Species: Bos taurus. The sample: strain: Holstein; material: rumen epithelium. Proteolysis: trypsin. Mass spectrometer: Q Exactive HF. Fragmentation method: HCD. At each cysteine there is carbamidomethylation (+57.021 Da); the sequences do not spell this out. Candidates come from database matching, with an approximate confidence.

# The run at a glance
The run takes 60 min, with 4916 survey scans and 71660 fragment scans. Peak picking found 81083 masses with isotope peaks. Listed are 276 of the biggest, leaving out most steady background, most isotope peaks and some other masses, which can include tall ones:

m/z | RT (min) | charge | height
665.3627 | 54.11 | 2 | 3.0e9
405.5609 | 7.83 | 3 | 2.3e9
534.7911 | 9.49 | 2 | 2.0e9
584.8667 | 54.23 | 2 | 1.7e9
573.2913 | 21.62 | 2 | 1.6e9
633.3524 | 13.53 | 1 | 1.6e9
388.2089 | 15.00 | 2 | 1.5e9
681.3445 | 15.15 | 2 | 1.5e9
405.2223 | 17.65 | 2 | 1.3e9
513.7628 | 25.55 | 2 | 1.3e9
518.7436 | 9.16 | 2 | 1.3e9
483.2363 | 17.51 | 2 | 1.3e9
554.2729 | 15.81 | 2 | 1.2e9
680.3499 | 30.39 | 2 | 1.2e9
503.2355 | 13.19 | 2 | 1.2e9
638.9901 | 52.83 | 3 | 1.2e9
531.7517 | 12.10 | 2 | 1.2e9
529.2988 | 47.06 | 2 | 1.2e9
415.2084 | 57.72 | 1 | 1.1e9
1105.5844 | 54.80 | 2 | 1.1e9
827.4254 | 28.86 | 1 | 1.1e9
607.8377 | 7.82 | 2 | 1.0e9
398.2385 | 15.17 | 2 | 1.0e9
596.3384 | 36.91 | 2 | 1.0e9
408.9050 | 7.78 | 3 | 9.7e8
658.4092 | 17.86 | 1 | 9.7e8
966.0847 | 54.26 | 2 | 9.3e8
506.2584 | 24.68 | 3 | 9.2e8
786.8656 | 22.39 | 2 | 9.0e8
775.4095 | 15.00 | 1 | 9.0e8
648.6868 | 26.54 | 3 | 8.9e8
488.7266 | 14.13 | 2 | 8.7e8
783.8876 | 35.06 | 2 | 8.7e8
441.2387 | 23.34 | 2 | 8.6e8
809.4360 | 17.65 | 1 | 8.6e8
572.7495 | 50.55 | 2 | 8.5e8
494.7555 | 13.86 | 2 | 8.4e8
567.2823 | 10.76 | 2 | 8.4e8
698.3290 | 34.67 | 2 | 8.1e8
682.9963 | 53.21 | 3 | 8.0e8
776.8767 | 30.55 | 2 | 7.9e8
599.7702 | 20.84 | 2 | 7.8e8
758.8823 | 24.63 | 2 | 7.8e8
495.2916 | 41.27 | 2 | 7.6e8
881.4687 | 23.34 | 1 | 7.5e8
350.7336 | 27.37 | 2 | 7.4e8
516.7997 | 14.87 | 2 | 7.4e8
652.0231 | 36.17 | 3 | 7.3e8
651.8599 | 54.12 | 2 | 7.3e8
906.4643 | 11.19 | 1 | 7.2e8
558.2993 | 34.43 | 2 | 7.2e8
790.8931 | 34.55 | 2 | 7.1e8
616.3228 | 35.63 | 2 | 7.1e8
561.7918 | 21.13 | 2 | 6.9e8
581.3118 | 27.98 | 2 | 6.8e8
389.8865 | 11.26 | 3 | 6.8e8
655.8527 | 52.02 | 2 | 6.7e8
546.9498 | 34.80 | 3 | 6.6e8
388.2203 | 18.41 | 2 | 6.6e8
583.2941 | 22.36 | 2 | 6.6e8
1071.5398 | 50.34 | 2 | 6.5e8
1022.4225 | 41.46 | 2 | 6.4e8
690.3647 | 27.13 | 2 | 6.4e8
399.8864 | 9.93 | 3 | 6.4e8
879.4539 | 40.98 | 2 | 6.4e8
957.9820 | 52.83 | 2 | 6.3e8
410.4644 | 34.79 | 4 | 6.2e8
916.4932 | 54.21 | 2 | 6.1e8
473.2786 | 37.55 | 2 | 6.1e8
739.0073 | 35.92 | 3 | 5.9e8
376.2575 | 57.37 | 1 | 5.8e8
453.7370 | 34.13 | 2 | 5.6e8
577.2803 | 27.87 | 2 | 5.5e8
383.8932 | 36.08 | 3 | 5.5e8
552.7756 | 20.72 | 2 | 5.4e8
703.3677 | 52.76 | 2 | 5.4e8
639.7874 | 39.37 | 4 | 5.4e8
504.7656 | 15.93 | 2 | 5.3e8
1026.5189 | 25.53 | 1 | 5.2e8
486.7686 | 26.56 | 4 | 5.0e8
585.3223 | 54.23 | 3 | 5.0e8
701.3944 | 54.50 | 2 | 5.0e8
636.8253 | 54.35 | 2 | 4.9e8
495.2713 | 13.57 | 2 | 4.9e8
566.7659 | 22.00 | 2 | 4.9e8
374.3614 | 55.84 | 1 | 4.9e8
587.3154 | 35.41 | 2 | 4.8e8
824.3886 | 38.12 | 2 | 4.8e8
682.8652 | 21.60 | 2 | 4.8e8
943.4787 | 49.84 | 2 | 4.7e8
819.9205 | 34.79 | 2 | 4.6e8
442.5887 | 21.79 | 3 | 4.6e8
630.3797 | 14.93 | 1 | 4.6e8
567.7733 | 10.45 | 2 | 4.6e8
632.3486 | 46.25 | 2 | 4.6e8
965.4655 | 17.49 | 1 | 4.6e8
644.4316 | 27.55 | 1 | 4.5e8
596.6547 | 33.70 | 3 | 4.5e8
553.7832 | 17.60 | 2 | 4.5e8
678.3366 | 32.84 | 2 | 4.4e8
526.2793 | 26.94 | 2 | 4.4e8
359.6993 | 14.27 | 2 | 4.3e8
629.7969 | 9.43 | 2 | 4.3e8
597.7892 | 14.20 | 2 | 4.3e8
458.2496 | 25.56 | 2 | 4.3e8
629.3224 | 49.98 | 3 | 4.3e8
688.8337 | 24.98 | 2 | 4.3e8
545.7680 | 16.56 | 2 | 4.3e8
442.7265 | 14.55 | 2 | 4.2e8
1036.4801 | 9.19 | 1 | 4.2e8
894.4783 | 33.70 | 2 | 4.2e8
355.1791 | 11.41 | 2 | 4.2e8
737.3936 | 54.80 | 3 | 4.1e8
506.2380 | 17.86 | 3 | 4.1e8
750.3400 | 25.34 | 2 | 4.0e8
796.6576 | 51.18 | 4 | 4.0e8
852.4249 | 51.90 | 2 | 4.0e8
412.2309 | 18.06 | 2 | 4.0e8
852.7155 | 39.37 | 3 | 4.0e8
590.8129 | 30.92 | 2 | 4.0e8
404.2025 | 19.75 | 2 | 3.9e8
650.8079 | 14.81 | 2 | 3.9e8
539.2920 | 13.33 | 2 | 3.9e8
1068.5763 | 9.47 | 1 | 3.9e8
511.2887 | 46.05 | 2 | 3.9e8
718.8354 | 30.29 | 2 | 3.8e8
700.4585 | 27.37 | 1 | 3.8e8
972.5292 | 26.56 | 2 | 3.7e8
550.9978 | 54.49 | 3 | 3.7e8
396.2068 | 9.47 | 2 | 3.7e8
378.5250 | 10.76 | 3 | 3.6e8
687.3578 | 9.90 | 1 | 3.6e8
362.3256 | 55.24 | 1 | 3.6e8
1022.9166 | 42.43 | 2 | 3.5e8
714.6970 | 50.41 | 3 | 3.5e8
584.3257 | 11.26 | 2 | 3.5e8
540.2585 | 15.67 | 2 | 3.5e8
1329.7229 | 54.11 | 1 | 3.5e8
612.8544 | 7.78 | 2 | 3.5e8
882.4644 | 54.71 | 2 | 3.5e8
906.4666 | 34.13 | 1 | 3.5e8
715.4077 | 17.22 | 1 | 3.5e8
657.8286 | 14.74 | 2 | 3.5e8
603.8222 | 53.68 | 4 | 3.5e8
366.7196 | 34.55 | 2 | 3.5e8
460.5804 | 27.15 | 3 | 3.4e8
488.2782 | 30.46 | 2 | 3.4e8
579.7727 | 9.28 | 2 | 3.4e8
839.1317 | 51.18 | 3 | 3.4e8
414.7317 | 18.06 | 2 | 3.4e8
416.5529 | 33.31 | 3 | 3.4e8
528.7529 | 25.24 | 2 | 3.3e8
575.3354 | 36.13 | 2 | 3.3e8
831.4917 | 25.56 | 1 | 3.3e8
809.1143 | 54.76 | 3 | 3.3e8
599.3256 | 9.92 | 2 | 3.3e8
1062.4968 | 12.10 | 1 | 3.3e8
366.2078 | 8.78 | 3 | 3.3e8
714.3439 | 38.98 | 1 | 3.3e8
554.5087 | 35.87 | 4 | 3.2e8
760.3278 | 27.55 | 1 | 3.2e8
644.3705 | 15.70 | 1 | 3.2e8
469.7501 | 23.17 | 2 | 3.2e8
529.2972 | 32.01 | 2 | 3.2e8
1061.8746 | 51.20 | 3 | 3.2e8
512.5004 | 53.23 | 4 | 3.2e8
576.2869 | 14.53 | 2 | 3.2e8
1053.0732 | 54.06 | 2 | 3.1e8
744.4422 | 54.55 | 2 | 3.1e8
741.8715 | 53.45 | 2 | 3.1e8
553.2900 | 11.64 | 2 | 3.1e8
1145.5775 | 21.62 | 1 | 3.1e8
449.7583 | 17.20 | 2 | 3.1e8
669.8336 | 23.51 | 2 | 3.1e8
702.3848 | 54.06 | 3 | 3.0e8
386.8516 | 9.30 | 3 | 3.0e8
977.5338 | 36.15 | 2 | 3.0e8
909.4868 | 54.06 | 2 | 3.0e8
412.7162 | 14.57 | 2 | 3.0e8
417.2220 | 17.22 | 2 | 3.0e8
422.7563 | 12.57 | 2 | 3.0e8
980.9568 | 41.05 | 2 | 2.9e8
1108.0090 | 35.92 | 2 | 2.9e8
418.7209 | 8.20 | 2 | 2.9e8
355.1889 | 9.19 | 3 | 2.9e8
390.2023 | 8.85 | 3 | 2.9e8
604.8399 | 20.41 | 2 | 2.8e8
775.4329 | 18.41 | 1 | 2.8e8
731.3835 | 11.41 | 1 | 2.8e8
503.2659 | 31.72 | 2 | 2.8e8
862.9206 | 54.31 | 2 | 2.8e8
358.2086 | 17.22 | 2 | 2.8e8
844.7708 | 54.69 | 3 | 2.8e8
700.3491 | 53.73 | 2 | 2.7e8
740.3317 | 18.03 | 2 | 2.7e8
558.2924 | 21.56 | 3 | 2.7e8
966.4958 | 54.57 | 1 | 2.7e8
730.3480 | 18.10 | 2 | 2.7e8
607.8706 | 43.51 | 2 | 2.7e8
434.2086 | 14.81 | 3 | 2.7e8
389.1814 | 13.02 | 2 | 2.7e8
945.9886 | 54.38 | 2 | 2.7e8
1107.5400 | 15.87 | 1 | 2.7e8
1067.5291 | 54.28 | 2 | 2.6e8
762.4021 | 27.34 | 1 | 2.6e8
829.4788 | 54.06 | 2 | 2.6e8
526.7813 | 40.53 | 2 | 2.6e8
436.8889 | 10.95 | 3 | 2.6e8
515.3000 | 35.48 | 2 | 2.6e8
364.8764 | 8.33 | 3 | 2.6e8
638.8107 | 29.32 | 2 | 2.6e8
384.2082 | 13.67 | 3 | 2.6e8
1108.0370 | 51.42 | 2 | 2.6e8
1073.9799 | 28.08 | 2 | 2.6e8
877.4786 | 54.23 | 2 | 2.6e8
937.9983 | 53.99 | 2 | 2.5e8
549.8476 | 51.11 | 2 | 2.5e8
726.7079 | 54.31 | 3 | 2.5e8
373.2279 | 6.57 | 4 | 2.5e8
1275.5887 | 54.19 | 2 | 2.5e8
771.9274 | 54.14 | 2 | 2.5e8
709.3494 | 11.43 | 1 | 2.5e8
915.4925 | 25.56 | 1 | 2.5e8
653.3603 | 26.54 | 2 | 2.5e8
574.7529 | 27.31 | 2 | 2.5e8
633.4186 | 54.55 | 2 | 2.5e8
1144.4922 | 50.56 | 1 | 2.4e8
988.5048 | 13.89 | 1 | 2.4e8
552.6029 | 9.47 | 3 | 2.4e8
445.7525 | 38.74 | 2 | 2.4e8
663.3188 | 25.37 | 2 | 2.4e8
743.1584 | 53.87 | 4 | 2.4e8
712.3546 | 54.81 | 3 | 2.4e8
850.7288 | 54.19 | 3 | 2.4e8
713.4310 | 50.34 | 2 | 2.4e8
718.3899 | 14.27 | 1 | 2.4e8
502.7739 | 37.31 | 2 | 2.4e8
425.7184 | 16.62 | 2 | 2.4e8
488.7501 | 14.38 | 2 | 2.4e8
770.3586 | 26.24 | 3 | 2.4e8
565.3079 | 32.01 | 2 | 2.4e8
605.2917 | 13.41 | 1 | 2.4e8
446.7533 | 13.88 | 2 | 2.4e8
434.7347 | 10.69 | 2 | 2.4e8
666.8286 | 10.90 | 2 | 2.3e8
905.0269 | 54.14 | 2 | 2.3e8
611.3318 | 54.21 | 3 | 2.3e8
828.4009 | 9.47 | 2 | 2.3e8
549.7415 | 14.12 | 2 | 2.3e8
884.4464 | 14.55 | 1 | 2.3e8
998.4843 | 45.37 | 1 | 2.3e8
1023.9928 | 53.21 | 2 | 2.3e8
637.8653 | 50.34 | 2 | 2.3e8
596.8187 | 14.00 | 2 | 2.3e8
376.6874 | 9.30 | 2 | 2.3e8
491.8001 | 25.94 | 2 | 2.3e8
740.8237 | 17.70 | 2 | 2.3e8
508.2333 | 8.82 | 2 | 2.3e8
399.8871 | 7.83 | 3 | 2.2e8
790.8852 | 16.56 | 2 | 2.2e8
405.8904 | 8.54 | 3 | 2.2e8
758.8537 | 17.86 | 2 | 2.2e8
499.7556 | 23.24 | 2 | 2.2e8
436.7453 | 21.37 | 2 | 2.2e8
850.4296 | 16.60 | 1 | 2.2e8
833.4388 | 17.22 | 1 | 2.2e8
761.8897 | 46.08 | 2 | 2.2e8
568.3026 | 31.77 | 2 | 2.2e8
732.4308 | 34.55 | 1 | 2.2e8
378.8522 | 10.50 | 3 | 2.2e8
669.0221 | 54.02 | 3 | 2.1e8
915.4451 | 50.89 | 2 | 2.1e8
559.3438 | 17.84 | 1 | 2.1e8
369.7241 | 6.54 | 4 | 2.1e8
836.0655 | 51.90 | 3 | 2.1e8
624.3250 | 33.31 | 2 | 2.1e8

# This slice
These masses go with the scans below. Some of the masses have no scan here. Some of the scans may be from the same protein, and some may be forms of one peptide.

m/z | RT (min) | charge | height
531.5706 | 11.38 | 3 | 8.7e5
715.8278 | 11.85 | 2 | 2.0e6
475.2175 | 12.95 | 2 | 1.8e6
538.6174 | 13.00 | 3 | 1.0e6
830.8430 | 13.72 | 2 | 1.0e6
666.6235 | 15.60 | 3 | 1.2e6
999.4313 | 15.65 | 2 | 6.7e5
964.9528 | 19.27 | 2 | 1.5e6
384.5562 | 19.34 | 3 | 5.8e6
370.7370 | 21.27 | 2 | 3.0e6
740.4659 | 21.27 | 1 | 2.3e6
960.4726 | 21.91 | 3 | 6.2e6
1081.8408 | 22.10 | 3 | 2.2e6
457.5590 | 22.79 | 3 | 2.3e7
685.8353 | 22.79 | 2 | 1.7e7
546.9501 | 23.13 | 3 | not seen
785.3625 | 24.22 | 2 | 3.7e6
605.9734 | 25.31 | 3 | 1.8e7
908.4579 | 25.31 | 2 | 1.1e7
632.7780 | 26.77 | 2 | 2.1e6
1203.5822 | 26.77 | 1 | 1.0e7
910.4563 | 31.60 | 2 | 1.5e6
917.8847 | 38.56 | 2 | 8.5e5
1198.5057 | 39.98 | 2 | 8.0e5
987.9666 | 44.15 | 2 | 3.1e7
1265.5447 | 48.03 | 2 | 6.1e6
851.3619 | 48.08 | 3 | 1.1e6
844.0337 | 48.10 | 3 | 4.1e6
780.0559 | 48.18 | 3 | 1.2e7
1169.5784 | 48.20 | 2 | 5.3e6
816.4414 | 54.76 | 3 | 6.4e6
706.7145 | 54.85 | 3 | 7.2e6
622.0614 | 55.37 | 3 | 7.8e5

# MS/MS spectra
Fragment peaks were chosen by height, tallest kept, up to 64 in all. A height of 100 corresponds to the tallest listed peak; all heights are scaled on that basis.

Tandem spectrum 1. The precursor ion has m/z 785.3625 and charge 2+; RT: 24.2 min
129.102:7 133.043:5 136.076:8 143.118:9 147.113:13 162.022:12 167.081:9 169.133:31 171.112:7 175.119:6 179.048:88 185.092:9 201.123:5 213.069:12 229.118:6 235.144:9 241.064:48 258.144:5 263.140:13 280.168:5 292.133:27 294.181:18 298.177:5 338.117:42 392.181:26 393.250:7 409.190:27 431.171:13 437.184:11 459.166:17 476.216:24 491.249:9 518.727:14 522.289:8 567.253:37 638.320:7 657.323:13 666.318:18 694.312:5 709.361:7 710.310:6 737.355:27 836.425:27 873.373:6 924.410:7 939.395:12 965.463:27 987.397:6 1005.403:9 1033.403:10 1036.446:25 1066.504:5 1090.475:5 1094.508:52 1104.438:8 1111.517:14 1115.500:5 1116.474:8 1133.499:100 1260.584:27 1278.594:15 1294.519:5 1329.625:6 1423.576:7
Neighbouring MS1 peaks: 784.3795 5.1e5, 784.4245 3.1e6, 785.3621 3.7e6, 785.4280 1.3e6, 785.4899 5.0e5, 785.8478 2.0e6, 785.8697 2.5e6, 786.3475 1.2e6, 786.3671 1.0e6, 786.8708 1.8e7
Fragment annotation: [(179.048, "y1+"), (292.133, "y2+"), (476.216, "y4+"), (171.112, "b2+"), (666.318, "b7+"), (737.355, "b8+"), (836.425, "b9+"), (965.463, "b10+"), (1094.508, "b11+"), (1278.594, "b13+"), (1260.584, "b13-H2O+"), (143.118, "a2+"), (638.320, "a7+"), (709.361, "a8+"), (298.177, "internal PSI"), (133.043, "C(cam) immonium")]
Peptide call: AVTEGAHAVEEPSIC - secure
Protein: NADH-ubiquinone oxidoreductase 75 kDa subunit, mitochondrial (NDUFS1, P15690)

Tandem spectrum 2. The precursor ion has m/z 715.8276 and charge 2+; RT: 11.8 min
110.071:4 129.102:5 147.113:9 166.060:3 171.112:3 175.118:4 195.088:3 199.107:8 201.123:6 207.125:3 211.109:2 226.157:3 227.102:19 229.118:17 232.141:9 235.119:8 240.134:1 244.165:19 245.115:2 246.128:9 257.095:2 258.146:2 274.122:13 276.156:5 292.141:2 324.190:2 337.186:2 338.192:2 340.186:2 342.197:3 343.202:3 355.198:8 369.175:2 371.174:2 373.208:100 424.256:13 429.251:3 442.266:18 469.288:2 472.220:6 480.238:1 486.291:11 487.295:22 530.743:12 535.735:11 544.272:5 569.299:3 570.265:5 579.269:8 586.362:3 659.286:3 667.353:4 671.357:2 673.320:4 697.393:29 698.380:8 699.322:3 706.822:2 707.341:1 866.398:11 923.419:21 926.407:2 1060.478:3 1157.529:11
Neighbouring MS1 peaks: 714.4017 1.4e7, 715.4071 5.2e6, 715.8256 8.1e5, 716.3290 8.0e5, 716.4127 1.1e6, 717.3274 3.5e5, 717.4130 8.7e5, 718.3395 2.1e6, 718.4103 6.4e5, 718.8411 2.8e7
Fragment annotation: [(175.118, "y1+"), (232.141, "y2+"), (866.398, "y8+"), (923.419, "y9+"), (1060.478, "y10+"), (530.743, "y10++"), (1157.529, "y11+"), (579.269, "y11++"), (659.286, "y12++"), (274.122, "b2+"), (371.174, "b3+"), (570.265, "y11-H2O++"), (246.128, "a2+"), (706.822, "prec-H2O++"), (292.141, "internal PHG"), (110.071, "H immonium")]
Peptide call: ICPHGPGYTTDGR - secure
Protein: Fibrillin-2 (FBN2, F1MTZ4)

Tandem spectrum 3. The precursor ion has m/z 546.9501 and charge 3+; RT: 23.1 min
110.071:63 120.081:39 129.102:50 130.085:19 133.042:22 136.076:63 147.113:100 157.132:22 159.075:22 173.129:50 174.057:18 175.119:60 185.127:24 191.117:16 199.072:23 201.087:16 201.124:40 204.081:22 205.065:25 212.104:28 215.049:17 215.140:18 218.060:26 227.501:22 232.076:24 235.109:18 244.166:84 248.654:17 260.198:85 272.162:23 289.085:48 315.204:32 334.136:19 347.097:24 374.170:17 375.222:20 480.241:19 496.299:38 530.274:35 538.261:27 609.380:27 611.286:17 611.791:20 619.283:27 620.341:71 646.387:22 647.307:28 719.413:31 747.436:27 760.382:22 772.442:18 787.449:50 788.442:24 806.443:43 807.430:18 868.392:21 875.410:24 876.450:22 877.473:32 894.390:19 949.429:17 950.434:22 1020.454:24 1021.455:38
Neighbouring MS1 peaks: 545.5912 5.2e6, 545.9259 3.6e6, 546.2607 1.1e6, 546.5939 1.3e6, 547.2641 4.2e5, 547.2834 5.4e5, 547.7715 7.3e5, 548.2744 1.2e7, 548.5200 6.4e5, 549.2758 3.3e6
Fragment annotation: [(175.119, "y1+"), (496.299, "y4+"), (248.654, "y4++"), (609.380, "y5+"), (772.442, "y6+"), (480.241, "y13+++"), (201.124, "b2+"), (611.286, "b6+"), (173.129, "a2+"), (110.071, "H immonium"), (136.076, "Y immonium")]
Peptide call: LSHDGTGAQYLHLAR - probable
Protein: Pitrilysin metalloproteinase 1 (PITRM1, F1MFA3)

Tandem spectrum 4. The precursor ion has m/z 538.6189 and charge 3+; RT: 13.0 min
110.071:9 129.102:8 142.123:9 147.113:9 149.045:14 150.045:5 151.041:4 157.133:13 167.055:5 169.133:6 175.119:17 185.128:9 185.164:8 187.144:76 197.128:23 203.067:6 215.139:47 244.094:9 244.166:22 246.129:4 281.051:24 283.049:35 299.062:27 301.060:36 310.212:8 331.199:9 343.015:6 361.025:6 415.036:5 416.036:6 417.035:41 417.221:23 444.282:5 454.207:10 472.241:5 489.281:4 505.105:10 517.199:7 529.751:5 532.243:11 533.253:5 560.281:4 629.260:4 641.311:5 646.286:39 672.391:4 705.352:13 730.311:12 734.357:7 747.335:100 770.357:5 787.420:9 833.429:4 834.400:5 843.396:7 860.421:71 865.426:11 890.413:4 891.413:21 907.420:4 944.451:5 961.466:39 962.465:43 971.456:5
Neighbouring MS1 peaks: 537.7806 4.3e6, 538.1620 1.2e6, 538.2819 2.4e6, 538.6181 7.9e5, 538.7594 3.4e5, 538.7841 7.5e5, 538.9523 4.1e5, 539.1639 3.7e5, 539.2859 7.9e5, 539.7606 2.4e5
Fragment annotation: [(147.113, "y1+"), (244.166, "y2+"), (331.199, "y3+"), (444.282, "y4+"), (672.391, "y6+"), (787.420, "y7+"), (129.102, "b2++")]
Peptide call: KKEEPSQDDIISPK - probable
Protein: Nucleolar RNA helicase 2 (DDX21, A4FV23)
Probable second peptide in the scan: LAGESESNLR/2 at m/z 538.27, with y1+ 175.119, b2+ 185.128, y4+ 489.281, y6+ 705.352, y7+ 834.400, y8+ 891.413

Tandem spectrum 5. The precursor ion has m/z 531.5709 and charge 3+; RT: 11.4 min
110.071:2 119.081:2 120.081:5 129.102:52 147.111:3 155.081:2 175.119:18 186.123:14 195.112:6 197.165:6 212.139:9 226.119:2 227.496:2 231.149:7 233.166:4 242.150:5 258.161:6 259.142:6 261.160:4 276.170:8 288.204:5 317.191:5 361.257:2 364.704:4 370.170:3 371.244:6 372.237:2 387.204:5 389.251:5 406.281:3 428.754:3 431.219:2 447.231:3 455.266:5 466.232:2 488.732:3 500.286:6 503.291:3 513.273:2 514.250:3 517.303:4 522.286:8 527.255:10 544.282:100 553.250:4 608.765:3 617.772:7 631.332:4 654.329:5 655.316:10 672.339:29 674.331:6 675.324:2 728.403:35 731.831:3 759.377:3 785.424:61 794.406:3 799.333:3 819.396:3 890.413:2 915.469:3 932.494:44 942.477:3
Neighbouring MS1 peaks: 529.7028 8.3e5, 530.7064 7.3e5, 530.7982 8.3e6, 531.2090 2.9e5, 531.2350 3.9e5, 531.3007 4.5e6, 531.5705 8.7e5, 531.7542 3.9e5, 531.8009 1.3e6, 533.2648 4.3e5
Fragment annotation: [(175.119, "y1+"), (431.219, "y6++"), (488.732, "y7++"), (553.250, "y8++"), (617.772, "y9++"), (731.831, "y11++"), (608.765, "y9-H2O++"), (110.071, "H immonium")]
Peptide call: EDLEEDREHTYR with an M+1 precursor - probable
Protein: Transmembrane 9 superfamily member 4 (TM9SF4, A5D7E2)

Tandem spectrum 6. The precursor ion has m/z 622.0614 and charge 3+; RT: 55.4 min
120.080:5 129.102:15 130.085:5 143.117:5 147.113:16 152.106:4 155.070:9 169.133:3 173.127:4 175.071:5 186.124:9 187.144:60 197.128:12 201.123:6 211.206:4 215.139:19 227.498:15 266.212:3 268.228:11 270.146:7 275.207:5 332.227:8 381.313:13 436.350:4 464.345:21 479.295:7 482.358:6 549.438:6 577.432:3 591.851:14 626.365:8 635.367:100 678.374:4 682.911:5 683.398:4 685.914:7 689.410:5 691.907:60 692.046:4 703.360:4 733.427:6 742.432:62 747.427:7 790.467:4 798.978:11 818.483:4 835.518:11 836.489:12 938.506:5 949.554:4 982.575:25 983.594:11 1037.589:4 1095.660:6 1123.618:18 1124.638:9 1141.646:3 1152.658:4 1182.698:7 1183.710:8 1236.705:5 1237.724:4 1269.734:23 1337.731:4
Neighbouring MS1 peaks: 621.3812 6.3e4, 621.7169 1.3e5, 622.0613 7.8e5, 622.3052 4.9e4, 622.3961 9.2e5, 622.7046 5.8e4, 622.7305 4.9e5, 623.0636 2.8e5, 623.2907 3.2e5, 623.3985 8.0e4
Fragment annotation: [(147.113, "y1+"), (275.207, "y2+"), (332.227, "y3+"), (479.295, "y4+"), (835.518, "y7+"), (982.575, "y8+"), (1095.660, "y9+"), (1182.698, "y10+"), (591.851, "y10++"), (1269.734, "y11+"), (635.367, "y11++"), (691.907, "y12++"), (742.432, "y13++"), (798.978, "y14++"), (268.228, "b1+"), (381.313, "b2+"), (482.358, "b3+"), (129.102, "y1-H2O+"), (130.085, "y1-NH3+"), (818.483, "y7-NH3+"), (626.365, "y11-H2O++"), (682.911, "y12-H2O++"), (683.398, "y12-NH3++"), (733.427, "y13-H2O++"), (790.467, "y14-NH3++"), (464.345, "b3-H2O+"), (577.432, "b4-H2O+"), (173.127, "internal IS-CO"), (175.071, "internal SS"), (186.124, "internal GK"), (187.144, "internal LT-CO"), (197.128, "internal LT-H2O"), (201.123, "internal IS"), (215.139, "internal LT"), (120.080, "F immonium"), (1183.710, "y10+ iso1")]
Peptide call: [+210.1984]-GLTISSLFSRLFGKK - probable
Protein: ADP-ribosylation factor 4 (ARF4, Q3SZF2)

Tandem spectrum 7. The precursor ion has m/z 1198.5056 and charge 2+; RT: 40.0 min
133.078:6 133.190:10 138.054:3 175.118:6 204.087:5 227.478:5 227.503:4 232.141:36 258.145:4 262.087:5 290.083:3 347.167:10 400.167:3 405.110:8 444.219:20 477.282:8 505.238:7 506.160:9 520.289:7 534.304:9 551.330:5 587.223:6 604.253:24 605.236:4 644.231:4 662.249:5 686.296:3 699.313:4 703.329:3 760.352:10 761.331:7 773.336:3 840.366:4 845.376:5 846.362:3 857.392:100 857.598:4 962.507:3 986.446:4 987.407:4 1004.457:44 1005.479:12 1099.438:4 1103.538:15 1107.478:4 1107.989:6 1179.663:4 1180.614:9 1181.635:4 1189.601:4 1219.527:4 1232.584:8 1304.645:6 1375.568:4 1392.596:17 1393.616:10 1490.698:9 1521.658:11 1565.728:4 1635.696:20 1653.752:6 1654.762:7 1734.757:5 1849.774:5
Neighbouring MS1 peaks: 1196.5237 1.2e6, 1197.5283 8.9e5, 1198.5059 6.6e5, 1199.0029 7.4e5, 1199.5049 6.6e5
Fragment annotation: [(175.118, "y1+"), (232.141, "y2+"), (347.167, "y3+"), (444.219, "y4+"), (604.253, "y5+"), (703.329, "y6+"), (760.352, "y7+"), (857.392, "y8+"), (1004.457, "y9+"), (1103.538, "y10+"), (1232.584, "y11+"), (1392.596, "y12+"), (1521.658, "y13+"), (761.331, "y13++"), (1635.696, "y14+"), (1734.757, "y15+"), (1849.774, "y16+"), (258.145, "b3+"), (662.249, "b6+"), (587.223, "y5-NH3+"), (686.296, "y6-NH3+"), (840.366, "y8-NH3+"), (1375.568, "y12-NH3+"), (400.167, "b4-H2O+"), (644.231, "b6-H2O+"), (262.087, "internal TC"), (290.083, "internal CE"), (405.110, "internal CED"), (506.160, "internal TCED")]
Peptide call: GVTCEDVNECEVFPGVCPN[+0.9840]GR - secure
Protein: Fibrillin-2 (FBN2, F1MTZ4)

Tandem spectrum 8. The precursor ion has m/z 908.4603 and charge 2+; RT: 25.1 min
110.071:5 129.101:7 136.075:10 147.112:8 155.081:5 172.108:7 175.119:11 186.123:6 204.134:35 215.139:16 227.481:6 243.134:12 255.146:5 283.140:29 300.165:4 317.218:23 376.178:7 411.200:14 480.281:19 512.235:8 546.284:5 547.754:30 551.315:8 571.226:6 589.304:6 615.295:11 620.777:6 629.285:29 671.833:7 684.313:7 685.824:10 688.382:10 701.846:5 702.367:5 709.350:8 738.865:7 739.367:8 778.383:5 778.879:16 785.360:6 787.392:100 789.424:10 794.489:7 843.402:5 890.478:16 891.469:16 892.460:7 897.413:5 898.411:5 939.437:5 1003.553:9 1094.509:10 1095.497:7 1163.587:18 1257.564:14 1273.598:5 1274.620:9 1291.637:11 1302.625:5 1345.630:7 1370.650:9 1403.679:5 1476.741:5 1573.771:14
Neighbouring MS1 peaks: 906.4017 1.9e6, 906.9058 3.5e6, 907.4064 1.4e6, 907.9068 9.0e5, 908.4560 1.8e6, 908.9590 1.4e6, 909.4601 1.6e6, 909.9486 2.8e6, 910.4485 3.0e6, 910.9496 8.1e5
Fragment annotation: [(147.112, "y1+"), (204.134, "y2+"), (317.218, "y3+"), (480.281, "y4+"), (551.315, "y5+"), (688.382, "y6+"), (789.424, "y7+"), (890.478, "y8+"), (1003.553, "y9+"), (1163.587, "y10+"), (1291.637, "y11+"), (1476.741, "y13+"), (738.865, "y13++"), (1573.771, "y14+"), (787.392, "y14++"), (243.134, "b2+"), (129.101, "y1-H2O+"), (186.123, "y2-H2O+"), (1274.620, "y11-NH3+"), (701.846, "y12-NH3++"), (778.383, "y14-H2O++"), (778.879, "y14-NH3++"), (843.402, "y15-NH3++"), (215.139, "a2+"), (155.081, "internal PG"), (283.140, "internal PGQ"), (411.200, "internal PGQQ"), (571.226, "internal PGQQC"), (684.313, "internal PGQQCL"), (110.071, "H immonium"), (136.075, "Y immonium"), (739.367, "y13++ iso1")]
Peptide call: LEPGQQCLTTHAYIGK - secure
Protein: Lymphocyte antigen 6 complex locus protein G6c (LY6G6C, A0JNL5)

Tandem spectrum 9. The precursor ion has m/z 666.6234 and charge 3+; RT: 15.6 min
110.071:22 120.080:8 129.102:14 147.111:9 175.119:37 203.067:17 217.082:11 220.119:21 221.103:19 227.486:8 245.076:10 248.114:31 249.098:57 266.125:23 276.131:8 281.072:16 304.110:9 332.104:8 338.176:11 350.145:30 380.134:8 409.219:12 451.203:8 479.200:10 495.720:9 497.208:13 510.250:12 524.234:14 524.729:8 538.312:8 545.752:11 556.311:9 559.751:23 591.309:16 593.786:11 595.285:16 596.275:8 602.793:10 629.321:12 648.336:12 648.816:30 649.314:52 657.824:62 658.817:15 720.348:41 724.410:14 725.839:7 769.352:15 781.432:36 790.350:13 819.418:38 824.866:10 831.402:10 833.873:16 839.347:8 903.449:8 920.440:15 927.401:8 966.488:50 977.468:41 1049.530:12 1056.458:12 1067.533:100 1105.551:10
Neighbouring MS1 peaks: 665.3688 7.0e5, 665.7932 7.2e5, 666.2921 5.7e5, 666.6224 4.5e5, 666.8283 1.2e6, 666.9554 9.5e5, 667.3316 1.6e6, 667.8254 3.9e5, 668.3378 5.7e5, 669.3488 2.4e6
Fragment annotation: [(175.119, "y1+"), (338.176, "y2+"), (595.285, "y4+"), (920.440, "y7+"), (977.468, "y8+"), (1105.551, "y9+"), (725.839, "y12++"), (769.352, "y13++"), (833.873, "y14++"), (203.067, "b2+"), (332.104, "b3+"), (824.866, "y14-H2O++"), (304.110, "a3+")]
Peptide call: SN[+0.9840]EESSEEKGPEVQEYR - secure
Protein: 14-3-3 protein sigma (SFN, Q0VC36)

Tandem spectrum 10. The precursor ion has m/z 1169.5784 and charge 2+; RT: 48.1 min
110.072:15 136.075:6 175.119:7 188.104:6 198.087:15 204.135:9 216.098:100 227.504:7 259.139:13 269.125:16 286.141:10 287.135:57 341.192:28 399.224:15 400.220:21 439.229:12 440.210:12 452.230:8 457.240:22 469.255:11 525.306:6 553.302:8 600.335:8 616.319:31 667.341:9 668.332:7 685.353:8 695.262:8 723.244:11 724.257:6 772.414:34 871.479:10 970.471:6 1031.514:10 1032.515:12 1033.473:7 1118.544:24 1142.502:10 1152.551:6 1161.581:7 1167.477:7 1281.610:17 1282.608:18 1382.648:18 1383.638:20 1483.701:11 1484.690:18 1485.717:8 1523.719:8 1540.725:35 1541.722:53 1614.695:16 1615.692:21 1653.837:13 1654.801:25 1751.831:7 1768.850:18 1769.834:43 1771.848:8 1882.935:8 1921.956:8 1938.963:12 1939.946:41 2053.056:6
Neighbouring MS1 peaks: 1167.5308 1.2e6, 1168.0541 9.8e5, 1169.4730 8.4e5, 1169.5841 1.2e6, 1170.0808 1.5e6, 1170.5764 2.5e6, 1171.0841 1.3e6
Fragment annotation: [(204.135, "y2+"), (341.192, "y3+"), (469.255, "y4+"), (616.319, "y5+"), (772.414, "y7+"), (871.479, "y8+"), (1031.514, "y9+"), (1118.544, "y10+"), (1281.610, "y11+"), (1382.648, "y12+"), (1483.701, "y13+"), (1540.725, "y14+"), (1653.837, "y15+"), (1768.850, "y16+"), (1938.963, "y18+"), (216.098, "b2+"), (287.135, "b3+"), (400.220, "b4+"), (457.240, "b5+"), (685.353, "b7+"), (452.230, "y4-NH3+"), (1523.719, "y14-NH3+"), (1751.831, "y16-NH3+"), (198.087, "b2-H2O+"), (269.125, "b3-H2O+"), (439.229, "b5-H2O+"), (440.210, "b5-NH3+"), (553.302, "b6-NH3+"), (667.341, "b7-H2O+"), (668.332, "b7-NH3+"), (188.104, "a2+"), (259.139, "a3+"), (286.141, "internal GID"), (399.224, "internal IGID"), (110.072, "H immonium"), (136.075, "Y immonium"), (1032.515, "y9+ iso1"), (1282.608, "y11+ iso1"), (1541.722, "y14+ iso1")]
Peptide call: NTAIGIDLGTTYSCVGVFQHGK - secure
Protein: Heat shock 70 kDa protein 1B (HSPA1B, Q27965)

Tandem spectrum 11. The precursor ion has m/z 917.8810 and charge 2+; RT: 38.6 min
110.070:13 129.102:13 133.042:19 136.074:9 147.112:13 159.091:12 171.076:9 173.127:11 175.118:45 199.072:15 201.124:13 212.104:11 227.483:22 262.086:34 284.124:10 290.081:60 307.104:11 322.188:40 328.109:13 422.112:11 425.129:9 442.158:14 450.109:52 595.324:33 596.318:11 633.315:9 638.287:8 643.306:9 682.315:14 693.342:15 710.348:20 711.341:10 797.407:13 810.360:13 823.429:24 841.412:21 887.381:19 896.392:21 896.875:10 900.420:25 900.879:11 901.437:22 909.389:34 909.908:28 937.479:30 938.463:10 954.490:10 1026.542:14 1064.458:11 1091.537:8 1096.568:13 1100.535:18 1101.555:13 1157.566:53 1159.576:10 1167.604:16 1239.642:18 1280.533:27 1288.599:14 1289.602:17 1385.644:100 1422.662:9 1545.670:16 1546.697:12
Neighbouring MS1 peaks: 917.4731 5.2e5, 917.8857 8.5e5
Fragment annotation: [(175.118, "y1+"), (595.324, "y5+"), (710.348, "y6+"), (823.429, "y7+"), (937.479, "y8+"), (1100.535, "y9+"), (1157.566, "y10+"), (1288.599, "y11+"), (1385.644, "y12+"), (693.342, "y12++"), (1545.670, "y13+"), (290.081, "b2+"), (450.109, "b3+"), (133.042, "a1+"), (262.086, "a2+"), (422.112, "a3+"), (136.074, "Y immonium"), (1289.602, "y11+ iso1")]
Peptide call: CECPMGYNLDYTGVR - secure
Protein: Fibrillin-2 (FBN2, F1MTZ4)

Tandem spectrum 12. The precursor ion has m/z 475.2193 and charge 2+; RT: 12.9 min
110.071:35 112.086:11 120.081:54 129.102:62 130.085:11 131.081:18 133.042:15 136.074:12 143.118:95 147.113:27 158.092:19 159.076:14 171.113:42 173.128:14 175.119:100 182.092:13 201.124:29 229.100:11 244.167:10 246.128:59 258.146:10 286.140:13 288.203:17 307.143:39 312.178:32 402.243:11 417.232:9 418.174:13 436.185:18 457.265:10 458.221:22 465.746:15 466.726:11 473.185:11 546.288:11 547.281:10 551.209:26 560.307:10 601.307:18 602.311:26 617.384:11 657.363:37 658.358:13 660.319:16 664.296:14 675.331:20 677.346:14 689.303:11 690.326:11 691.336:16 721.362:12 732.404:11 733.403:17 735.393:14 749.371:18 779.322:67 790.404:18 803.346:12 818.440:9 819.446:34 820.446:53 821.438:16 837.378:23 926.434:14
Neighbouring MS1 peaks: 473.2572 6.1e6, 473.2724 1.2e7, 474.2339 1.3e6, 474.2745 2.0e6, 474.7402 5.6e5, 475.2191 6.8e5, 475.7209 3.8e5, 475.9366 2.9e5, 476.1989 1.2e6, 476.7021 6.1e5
Fragment annotation: [(147.113, "y1+"), (307.143, "y2+"), (436.185, "y3+"), (551.209, "y4+"), (664.296, "y5+"), (779.322, "y6+"), (171.113, "b2+"), (286.140, "b3+"), (129.102, "y1-H2O+"), (130.085, "y1-NH3+"), (418.174, "y3-H2O+"), (143.118, "a2+"), (258.146, "a3+"), (473.185, "internal DIDE"), (133.042, "C(cam) immonium")]
Peptide call: AVDIDECK - secure
Protein: Fibrillin-2 (FBN2, F1MTZ4)

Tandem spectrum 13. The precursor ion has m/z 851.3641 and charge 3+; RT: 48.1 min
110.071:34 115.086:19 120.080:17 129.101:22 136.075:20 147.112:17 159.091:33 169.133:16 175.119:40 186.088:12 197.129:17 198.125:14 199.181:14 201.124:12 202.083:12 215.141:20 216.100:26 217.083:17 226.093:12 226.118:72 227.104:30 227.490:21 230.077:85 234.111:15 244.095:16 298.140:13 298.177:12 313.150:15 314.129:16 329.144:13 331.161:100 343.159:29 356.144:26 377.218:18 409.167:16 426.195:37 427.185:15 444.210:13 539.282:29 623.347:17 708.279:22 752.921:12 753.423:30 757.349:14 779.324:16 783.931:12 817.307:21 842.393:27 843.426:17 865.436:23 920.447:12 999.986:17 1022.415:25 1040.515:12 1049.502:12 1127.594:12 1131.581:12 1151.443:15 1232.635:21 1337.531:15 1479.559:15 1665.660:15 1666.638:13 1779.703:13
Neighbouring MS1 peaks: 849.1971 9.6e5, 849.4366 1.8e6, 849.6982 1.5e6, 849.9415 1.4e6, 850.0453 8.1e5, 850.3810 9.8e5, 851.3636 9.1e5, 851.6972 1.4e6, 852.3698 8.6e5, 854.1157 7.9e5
Fragment annotation: [(234.111, "y2+"), (331.161, "y3+"), (708.279, "y6+"), (779.324, "y7+"), (1022.415, "y10+"), (1151.443, "y11+"), (1337.531, "y13+"), (230.077, "b2+"), (343.159, "b3+"), (444.210, "b4+"), (216.100, "y2-H2O+"), (217.083, "y2-NH3+"), (313.150, "y3-H2O+"), (314.129, "y3-NH3+"), (426.195, "b4-H2O+"), (427.185, "b4-NH3+"), (539.282, "b5-H2O+"), (202.083, "a2+"), (244.095, "internal EGG"), (298.140, "internal EAP"), (159.091, "W immonium")]
Peptide call: DNLTLWTADNAGEEGGEAPEEPQS and a sodium ion in place of a proton (+21.982 Da), position not fixed by the fragments - uncertain
Protein: 14-3-3 protein sigma (SFN, Q0VC36), if the peptide is right

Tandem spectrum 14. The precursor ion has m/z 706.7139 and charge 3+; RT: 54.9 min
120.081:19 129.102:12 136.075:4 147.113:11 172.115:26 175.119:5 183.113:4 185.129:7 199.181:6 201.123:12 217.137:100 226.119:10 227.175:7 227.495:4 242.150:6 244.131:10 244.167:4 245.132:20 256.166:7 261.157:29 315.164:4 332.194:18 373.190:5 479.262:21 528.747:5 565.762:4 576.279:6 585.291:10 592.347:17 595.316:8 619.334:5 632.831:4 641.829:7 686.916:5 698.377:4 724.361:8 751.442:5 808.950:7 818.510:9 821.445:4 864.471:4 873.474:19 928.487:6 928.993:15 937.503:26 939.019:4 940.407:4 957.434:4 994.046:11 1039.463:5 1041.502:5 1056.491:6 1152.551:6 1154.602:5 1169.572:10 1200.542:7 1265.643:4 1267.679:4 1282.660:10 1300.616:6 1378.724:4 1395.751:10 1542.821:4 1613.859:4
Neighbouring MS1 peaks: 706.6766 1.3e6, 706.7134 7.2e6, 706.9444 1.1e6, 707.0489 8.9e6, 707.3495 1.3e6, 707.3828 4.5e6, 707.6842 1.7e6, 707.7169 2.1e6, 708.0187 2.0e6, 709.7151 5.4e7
Fragment annotation: [(147.113, "y1+"), (261.157, "y2+"), (332.194, "y3+"), (479.262, "y4+"), (592.347, "y5+"), (818.510, "y7+"), (686.916, "y12++"), (751.442, "y13++"), (808.950, "y14++"), (873.474, "y15++"), (937.503, "y16++"), (994.046, "y17++"), (245.132, "b2+"), (373.190, "b3+"), (565.762, "b9++"), (1300.616, "b11+"), (129.102, "y1-H2O+"), (244.131, "y2-NH3+"), (315.164, "y3-NH3+"), (864.471, "y15-H2O++"), (928.487, "y16-H2O++"), (928.993, "y16-NH3++"), (217.137, "a2+"), (199.181, "internal LL-CO"), (227.175, "internal LL"), (242.150, "internal LQ"), (120.081, "F immonium")]
Peptide call: MLQEDELRDAVLLLFANK - secure
Protein: ADP-ribosylation factor 4 (ARF4, Q3SZF2)

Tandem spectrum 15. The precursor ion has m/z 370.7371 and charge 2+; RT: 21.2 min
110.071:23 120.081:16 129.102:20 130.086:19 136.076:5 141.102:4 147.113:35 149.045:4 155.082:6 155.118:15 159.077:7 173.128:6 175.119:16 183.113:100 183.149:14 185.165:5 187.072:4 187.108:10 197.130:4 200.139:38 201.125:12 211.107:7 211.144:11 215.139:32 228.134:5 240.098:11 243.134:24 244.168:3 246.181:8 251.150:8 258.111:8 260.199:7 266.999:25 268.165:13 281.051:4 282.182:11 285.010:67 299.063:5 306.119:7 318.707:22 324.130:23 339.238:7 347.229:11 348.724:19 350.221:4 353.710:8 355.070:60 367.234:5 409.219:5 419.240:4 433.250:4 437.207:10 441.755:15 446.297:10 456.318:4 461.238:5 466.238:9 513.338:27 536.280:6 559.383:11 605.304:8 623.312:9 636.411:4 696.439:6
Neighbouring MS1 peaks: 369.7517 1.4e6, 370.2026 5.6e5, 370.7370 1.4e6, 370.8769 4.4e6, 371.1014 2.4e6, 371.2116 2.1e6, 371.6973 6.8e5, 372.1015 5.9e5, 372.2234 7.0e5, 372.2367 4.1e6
Fragment annotation: [(147.113, "y1+"), (246.181, "y2+"), (456.318, "y4+"), (513.338, "y5+"), (228.134, "b2+"), (129.102, "y1-H2O+"), (130.086, "y1-NH3+"), (211.107, "b2-NH3+"), (200.139, "a2+")]
Peptide call: NIGPLVK - probable
Protein: NADH-ubiquinone oxidoreductase 75 kDa subunit, mitochondrial (NDUFS1, P15690)

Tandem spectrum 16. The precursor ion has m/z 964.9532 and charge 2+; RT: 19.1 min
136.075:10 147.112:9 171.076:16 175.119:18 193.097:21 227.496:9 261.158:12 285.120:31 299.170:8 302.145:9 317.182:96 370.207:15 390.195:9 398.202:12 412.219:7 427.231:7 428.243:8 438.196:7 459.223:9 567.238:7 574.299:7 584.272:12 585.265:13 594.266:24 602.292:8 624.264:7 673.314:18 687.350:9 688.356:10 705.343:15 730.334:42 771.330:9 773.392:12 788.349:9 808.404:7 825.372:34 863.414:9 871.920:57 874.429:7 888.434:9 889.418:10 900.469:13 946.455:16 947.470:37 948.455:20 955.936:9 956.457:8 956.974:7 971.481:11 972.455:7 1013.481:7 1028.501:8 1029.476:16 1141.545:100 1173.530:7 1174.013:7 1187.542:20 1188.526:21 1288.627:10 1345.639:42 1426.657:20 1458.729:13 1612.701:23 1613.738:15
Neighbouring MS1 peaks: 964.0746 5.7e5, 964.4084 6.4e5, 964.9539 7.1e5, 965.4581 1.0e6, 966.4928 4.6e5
Fragment annotation: [(147.112, "y1+"), (317.182, "y3+"), (673.314, "y7+"), (730.334, "y8+"), (971.481, "y10+"), (1028.501, "y11+"), (1141.545, "y12+"), (1288.627, "y13+"), (1345.639, "y14+"), (1458.729, "y15+"), (871.920, "y18++"), (584.272, "b6+"), (788.349, "b8+"), (1612.701, "b17+"), (299.170, "y3-H2O+"), (863.414, "y18-NH3++"), (567.238, "b6-NH3+"), (624.264, "b7-NH3+"), (771.330, "b8-NH3+"), (955.936, "prec-H2O++"), (956.457, "prec-NH3++"), (171.076, "internal P[+15.9949]G"), (285.120, "internal P[+15.9949]GN"), (370.207, "internal KGPS"), (398.202, "internal P[+15.9949]GNI"), (412.219, "internal P[+15.9949]GP[+15.9949]K"), (602.292, "internal P[+15.9949]GNIGF")]
Peptide call: GEP[+15.9949]GNIGFP[+15.9949]GP[+15.9949]KGPSGDP[+15.9949]GK - favoured
Protein: Collagen alpha-2(I) chain (COL1A2, P02465), if the peptide is right

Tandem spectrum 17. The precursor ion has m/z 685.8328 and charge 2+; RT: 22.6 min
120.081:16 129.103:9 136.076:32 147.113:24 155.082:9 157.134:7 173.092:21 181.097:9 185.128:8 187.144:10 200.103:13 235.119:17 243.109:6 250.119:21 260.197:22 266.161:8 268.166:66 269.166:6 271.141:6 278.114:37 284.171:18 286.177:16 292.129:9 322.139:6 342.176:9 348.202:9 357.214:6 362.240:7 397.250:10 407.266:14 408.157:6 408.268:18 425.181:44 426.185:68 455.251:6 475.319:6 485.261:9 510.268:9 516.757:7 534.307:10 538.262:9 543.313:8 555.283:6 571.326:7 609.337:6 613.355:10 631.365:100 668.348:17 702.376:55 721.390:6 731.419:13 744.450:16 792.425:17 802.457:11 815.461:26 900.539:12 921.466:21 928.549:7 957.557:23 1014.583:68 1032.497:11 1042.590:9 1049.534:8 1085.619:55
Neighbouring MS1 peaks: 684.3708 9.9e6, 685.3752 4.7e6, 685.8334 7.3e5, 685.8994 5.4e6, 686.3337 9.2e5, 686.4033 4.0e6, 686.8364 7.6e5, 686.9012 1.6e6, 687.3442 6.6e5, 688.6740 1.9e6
Fragment annotation: [(147.113, "y1+"), (362.240, "y3+"), (475.319, "y4+"), (721.390, "y6+"), (792.425, "y7+"), (921.466, "y8+"), (1049.534, "y9+"), (322.139, "b3+"), (129.103, "y1-H2O+"), (1032.497, "y9-NH3+"), (516.757, "y9-NH3++"), (136.076, "Y immonium")]
Peptide call: SAYQEAMDISKK - probable
Protein: 14-3-3 protein sigma (SFN, Q0VC36)
Probable second peptide in the scan: GAAQNIIPASTGAAK/2 at m/z 685.37, with b3+ 200.103, y8+ 702.376, y9+ 815.461, y10+ 928.549, y11+ 1042.590

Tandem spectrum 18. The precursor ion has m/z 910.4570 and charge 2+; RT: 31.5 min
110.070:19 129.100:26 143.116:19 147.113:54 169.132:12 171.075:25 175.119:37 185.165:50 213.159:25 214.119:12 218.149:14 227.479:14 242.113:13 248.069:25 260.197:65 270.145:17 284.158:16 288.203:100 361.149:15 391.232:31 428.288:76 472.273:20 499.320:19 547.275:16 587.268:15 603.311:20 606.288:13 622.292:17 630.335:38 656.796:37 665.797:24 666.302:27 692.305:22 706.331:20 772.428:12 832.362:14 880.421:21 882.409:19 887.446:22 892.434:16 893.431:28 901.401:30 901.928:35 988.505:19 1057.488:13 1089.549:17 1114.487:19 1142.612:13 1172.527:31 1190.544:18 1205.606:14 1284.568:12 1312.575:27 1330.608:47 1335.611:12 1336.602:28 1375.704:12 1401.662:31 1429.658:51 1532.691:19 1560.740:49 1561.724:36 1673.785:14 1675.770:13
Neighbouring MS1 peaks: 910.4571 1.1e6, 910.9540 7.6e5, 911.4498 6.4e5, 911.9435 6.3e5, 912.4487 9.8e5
Fragment annotation: [(147.113, "y1+"), (260.197, "y2+"), (391.232, "y3+"), (892.434, "y8+"), (1190.544, "y12+"), (248.069, "b2+"), (361.149, "b3+"), (630.335, "b5+"), (1057.488, "b10+"), (1172.527, "b11+"), (622.292, "b12++"), (1330.608, "b13+"), (665.797, "b13++"), (1429.658, "b14+"), (1560.740, "b15+"), (1673.785, "b16+"), (129.100, "y1-H2O+"), (587.268, "y12-NH3++"), (1312.575, "b13-H2O+"), (656.796, "b13-H2O++"), (706.331, "b14-H2O++"), (1401.662, "a14+"), (901.928, "prec-NH3++"), (666.302, "b13++ iso1")]
Peptide call: SCILRPGGSEDASVMLK - secure
Protein: Thimet oligopeptidase (THOP1, Q1JPJ8)

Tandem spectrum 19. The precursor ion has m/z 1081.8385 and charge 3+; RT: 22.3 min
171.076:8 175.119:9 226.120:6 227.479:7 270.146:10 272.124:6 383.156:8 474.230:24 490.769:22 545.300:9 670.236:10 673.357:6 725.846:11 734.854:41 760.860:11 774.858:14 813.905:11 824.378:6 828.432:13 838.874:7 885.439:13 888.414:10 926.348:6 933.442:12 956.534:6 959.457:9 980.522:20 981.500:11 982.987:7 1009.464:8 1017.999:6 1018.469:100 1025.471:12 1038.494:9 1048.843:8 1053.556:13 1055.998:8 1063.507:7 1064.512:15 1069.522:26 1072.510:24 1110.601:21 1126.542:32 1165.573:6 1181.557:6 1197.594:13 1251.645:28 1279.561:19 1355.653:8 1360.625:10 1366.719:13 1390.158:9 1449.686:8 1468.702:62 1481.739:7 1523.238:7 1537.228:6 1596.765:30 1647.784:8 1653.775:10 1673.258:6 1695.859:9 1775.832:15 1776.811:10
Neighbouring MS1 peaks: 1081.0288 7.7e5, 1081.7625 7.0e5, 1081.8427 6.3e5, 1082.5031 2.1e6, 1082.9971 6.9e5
Fragment annotation: [(175.119, "y1+"), (474.230, "y4+"), (828.432, "y8+"), (885.439, "y9+"), (1069.522, "y11+"), (1126.542, "y12+"), (1197.594, "y13+"), (1355.653, "y15+"), (1468.702, "y16+"), (734.854, "y16++"), (1596.765, "y18+"), (1695.859, "y19+"), (982.987, "y22++"), (1537.228, "y34++"), (171.076, "b2+"), (1279.561, "b14+"), (774.858, "b17++"), (1647.784, "b18+"), (824.378, "b18++"), (1775.832, "b20+"), (888.414, "b20++"), (725.846, "y16-H2O++"), (1038.494, "y23-H2O++"), (226.120, "internal AGP"), (270.146, "internal P[+15.9949]GV"), (272.124, "internal P[+15.9949]GT"), (383.156, "internal P[+15.9949]GPD")]
Peptide call: GP[+15.9949]SGPP[+15.9949]GPDGNKGEP[+15.9949]GVVGAP[+15.9949]GTAGPSGPSGLP[+15.9949]GER - outside chance
Protein: Collagen alpha-2(I) chain (COL1A2, P02465), if the peptide is right

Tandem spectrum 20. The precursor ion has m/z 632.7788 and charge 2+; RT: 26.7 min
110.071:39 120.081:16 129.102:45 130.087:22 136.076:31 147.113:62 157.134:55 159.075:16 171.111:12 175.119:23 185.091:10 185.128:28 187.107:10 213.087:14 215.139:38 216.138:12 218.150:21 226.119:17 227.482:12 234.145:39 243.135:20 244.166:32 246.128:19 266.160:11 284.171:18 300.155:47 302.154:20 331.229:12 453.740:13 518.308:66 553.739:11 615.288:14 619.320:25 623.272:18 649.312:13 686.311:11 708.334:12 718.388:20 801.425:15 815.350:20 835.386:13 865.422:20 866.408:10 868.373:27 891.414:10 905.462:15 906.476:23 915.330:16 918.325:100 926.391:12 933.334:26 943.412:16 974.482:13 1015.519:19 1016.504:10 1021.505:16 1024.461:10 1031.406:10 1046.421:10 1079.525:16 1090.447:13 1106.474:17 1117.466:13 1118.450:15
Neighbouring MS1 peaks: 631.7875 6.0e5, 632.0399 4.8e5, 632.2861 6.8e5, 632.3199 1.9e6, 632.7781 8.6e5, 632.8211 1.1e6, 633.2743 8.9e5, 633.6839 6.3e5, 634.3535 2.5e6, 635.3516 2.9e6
Compared with scan 17, the neutral mass is about 106.11 Da lighter. The peaks in common include that scan's y1+. Shifted by that mass: scan 17's y7+ to 686.311 (y6+ here), y8+ to 815.350 (y7+ here), y9+ to 943.412 (y8+ here).
Fragment annotation: [(147.113, "y1+"), (234.145, "y2+"), (686.311, "y6+"), (815.350, "y7+"), (943.412, "y8+"), (1106.474, "y9+"), (553.739, "y9++"), (159.075, "b2+"), (918.325, "b8+"), (1031.406, "b9+"), (1118.450, "b10+"), (129.102, "y1-H2O+"), (130.087, "y1-NH3+"), (216.138, "y2-H2O+"), (926.391, "y8-NH3+"), (1090.447, "a10+"), (136.076, "Y immonium")]
Peptide call: SAYQEAMDISK and a sodium ion in place of a proton (+21.982 Da), position not fixed by the fragments - probable
Protein: 14-3-3 protein sigma (SFN, Q0VC36)

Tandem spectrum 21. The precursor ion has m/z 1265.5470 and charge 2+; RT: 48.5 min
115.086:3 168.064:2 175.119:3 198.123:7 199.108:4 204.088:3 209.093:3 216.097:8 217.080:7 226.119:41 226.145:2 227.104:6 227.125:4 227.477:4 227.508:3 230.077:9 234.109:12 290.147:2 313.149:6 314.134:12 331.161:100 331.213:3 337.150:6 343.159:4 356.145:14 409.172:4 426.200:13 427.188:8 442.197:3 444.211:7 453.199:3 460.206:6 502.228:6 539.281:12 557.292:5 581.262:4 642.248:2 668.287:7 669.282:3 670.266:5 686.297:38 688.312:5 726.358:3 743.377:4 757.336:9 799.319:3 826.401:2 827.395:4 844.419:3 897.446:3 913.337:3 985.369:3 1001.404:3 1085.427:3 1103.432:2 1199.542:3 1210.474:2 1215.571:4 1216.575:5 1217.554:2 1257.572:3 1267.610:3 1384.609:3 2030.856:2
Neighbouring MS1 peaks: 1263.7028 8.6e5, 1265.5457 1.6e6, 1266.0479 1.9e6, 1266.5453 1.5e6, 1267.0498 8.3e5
Fragment annotation: [(234.109, "y2+"), (331.161, "y3+"), (460.206, "y4+"), (686.297, "y6+"), (757.336, "y7+"), (230.077, "b2+"), (343.159, "b3+"), (444.211, "b4+"), (557.292, "b5+"), (743.377, "b6+"), (844.419, "b7+"), (1215.571, "b11+"), (216.097, "y2-H2O+"), (217.080, "y2-NH3+"), (313.149, "y3-H2O+"), (314.134, "y3-NH3+"), (442.197, "y4-H2O+"), (668.287, "y6-H2O+"), (669.282, "y6-NH3+"), (426.200, "b4-H2O+"), (427.188, "b4-NH3+"), (539.281, "b5-H2O+"), (826.401, "b7-H2O+"), (827.395, "b7-NH3+"), (897.446, "b8-H2O+"), (1384.609, "b13-NH3+"), (198.123, "internal PQ-CO"), (199.108, "internal PE-CO"), (209.093, "internal PE-H2O"), (226.119, "internal PQ"), (227.104, "internal PE"), (356.145, "internal PEE"), (453.199, "internal PEEP"), (1216.575, "b11+ iso1")]
Peptide call: DNLTLWTADNAGEEGGEAPEEPQS - secure
Protein: 14-3-3 protein sigma (SFN, Q0VC36)

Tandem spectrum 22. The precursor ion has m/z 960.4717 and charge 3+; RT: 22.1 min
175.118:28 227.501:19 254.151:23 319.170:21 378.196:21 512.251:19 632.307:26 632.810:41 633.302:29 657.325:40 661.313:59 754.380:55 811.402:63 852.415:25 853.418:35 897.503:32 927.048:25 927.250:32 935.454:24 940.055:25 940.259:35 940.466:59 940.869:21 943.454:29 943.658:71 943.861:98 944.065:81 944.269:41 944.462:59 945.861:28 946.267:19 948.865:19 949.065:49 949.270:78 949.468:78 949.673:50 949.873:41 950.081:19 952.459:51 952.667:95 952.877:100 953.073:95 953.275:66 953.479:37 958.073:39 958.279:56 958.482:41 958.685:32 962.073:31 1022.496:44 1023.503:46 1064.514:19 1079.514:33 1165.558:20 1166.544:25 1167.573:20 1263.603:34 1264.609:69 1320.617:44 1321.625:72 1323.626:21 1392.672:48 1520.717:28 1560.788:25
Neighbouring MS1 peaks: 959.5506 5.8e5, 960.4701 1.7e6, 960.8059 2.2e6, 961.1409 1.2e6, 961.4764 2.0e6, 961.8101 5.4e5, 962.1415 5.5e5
Fragment annotation: [(175.118, "y1+"), (319.170, "y3+"), (657.325, "y7+"), (754.380, "y8+"), (811.402, "y9+"), (1022.496, "y11+"), (1079.514, "y12+"), (1166.544, "y13+"), (1263.603, "y14+"), (632.307, "y14++"), (1320.617, "y15+"), (852.415, "b9+"), (632.810, "y14++ iso1"), (1023.503, "y11+ iso1")]
Peptide call: GP[+15.9949]KGENGPVGPTGPVGAAGPSGPNGPP[+15.9949]GPAGSR - outside chance or GPKGENGP[+15.9949]VGPTGPVGAAGPSGPNGPP[+15.9949]GPAGSR - outside chance
The site of the modification is ambiguous.
Protein: Collagen alpha-2(I) chain (COL1A2, P02465), if the peptide is right

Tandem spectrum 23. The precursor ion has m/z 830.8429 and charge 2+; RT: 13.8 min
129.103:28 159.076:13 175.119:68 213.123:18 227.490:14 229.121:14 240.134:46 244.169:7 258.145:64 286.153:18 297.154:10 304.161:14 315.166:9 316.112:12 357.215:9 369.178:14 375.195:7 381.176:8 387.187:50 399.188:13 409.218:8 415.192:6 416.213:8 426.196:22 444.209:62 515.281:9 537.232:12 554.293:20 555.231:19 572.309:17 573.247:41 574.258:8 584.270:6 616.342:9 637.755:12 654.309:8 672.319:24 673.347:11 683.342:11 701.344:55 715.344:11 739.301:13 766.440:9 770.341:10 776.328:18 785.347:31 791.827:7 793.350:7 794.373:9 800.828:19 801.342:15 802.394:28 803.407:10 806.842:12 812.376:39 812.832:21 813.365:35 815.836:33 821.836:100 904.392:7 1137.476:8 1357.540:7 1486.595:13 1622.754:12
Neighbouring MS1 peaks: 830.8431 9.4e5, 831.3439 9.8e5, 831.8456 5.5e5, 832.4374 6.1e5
Fragment annotation: [(175.119, "y1+"), (304.161, "y2+"), (793.350, "y6+"), (637.755, "y10++"), (159.076, "b2+"), (258.145, "b3+"), (387.187, "b4+"), (515.281, "b5+"), (572.309, "b6+"), (739.301, "b7+"), (1357.540, "b12+"), (286.153, "y2-H2O+"), (415.192, "y3-H2O+"), (776.328, "y6-NH3+"), (904.392, "y7-H2O+"), (240.134, "b3-H2O+"), (369.178, "b4-H2O+"), (554.293, "b6-H2O+"), (821.836, "prec-H2O++"), (297.154, "internal EKG-H2O"), (315.166, "internal EKG"), (357.215, "internal VEK")]
Peptide call: SAVEKGEELSCEER with a calcium ion in place of two protons (+37.947 Da); the site is not settled - probable
Protein: 14-3-3 protein sigma (SFN, Q0VC36)

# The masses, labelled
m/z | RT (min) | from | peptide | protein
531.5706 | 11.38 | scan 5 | EDLEEDREHTYR with an M+1 precursor | TM9SF4
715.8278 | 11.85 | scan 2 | ICPHGPGYTTDGR | FBN2
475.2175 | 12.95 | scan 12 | AVDIDECK | FBN2
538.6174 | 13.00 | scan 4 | KKEEPSQDDIISPK | DDX21
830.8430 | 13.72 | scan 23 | SAVEKGEELSCEER plus a calcium ion in place of two protons (+37.947 Da), site not determined | SFN
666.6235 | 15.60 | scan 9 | SN[+0.9840]EESSEEKGPEVQEYR | SFN
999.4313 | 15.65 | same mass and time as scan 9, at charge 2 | SN[+0.9840]EESSEEKGPEVQEYR | SFN
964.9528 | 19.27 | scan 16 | GEP[+15.9949]GNIGFP[+15.9949]GP[+15.9949]KGPSGDP[+15.9949]GK (uncertain) | COL1A2, if the peptide is right
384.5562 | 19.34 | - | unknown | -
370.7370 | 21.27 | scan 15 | NIGPLVK | NDUFS1
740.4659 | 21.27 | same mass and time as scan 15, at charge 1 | NIGPLVK | NDUFS1
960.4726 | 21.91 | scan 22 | GP[+15.9949]KGENGPVGPTGPVGAAGPSGPNGPP[+15.9949]GPAGSR (only a guess) | COL1A2, if the peptide is right
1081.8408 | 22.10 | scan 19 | GP[+15.9949]SGPP[+15.9949]GPDGNKGEP[+15.9949]GVVGAP[+15.9949]GTAGPSGPSGLP[+15.9949]GER (only a guess) | COL1A2, if the peptide is right
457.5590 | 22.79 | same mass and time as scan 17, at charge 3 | SAYQEAMDISKK | SFN
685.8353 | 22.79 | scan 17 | SAYQEAMDISKK | SFN
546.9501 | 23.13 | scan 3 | LSHDGTGAQYLHLAR | PITRM1
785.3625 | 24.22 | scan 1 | AVTEGAHAVEEPSIC | NDUFS1
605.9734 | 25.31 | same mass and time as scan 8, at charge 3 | LEPGQQCLTTHAYIGK | LY6G6C
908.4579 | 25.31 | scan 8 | LEPGQQCLTTHAYIGK | LY6G6C
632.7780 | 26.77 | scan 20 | SAYQEAMDISK with a sodium ion in place of a proton (+21.982 Da) (unlocalised) | SFN
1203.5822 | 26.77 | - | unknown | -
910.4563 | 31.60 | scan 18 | SCILRPGGSEDASVMLK | THOP1
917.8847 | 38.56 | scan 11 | CECPMGYNLDYTGVR | FBN2
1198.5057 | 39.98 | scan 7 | GVTCEDVNECEVFPGVCPN[+0.9840]GR | FBN2
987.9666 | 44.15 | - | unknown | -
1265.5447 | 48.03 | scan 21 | DNLTLWTADNAGEEGGEAPEEPQS | SFN
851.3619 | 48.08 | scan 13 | DNLTLWTADNAGEEGGEAPEEPQS with a sodium ion in place of a proton (+21.982 Da); the site is not settled (only a guess) | SFN, if the peptide is right
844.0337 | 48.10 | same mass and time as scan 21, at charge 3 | DNLTLWTADNAGEEGGEAPEEPQS | SFN
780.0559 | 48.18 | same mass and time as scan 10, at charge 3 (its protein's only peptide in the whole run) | NTAIGIDLGTTYSCVGVFQHGK | HSPA1B (rests on one peptide)
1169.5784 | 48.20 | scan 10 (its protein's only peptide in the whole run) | NTAIGIDLGTTYSCVGVFQHGK | HSPA1B (rests on one peptide)
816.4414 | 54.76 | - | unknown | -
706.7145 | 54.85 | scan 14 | MLQEDELRDAVLLLFANK | ARF4
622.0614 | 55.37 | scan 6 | [+210.1984]-GLTISSLFSRLFGKK | ARF4

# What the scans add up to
- Scans 1 and 15: 2 peptides of NADH-ubiquinone oxidoreductase 75 kDa subunit, mitochondrial (NDUFS1, P15690). These scans cover residues 164-170 and 713-727 of its 727 residues.
- Scans 2, 7, 11 and 12: 4 peptides of Fibrillin-2 (FBN2, F1MTZ4). These scans cover residues 950-970, 1806-1813, 2196-2210 and 2436-2448 of its 2912 residues.
- Scans 6 and 14: 2 peptides of ADP-ribosylation factor 4 (ARF4, Q3SZF2). These scans cover residues 2-16 and 110-127 of its 180 residues.
- Scans 9, 17, 20, 21 and 23: 5 peptides of 14-3-3 protein sigma (SFN, Q0VC36). These scans cover residues 28-41, 69-85, 149-160 and 225-248 of its 248 residues. Scan 13 may belong here too.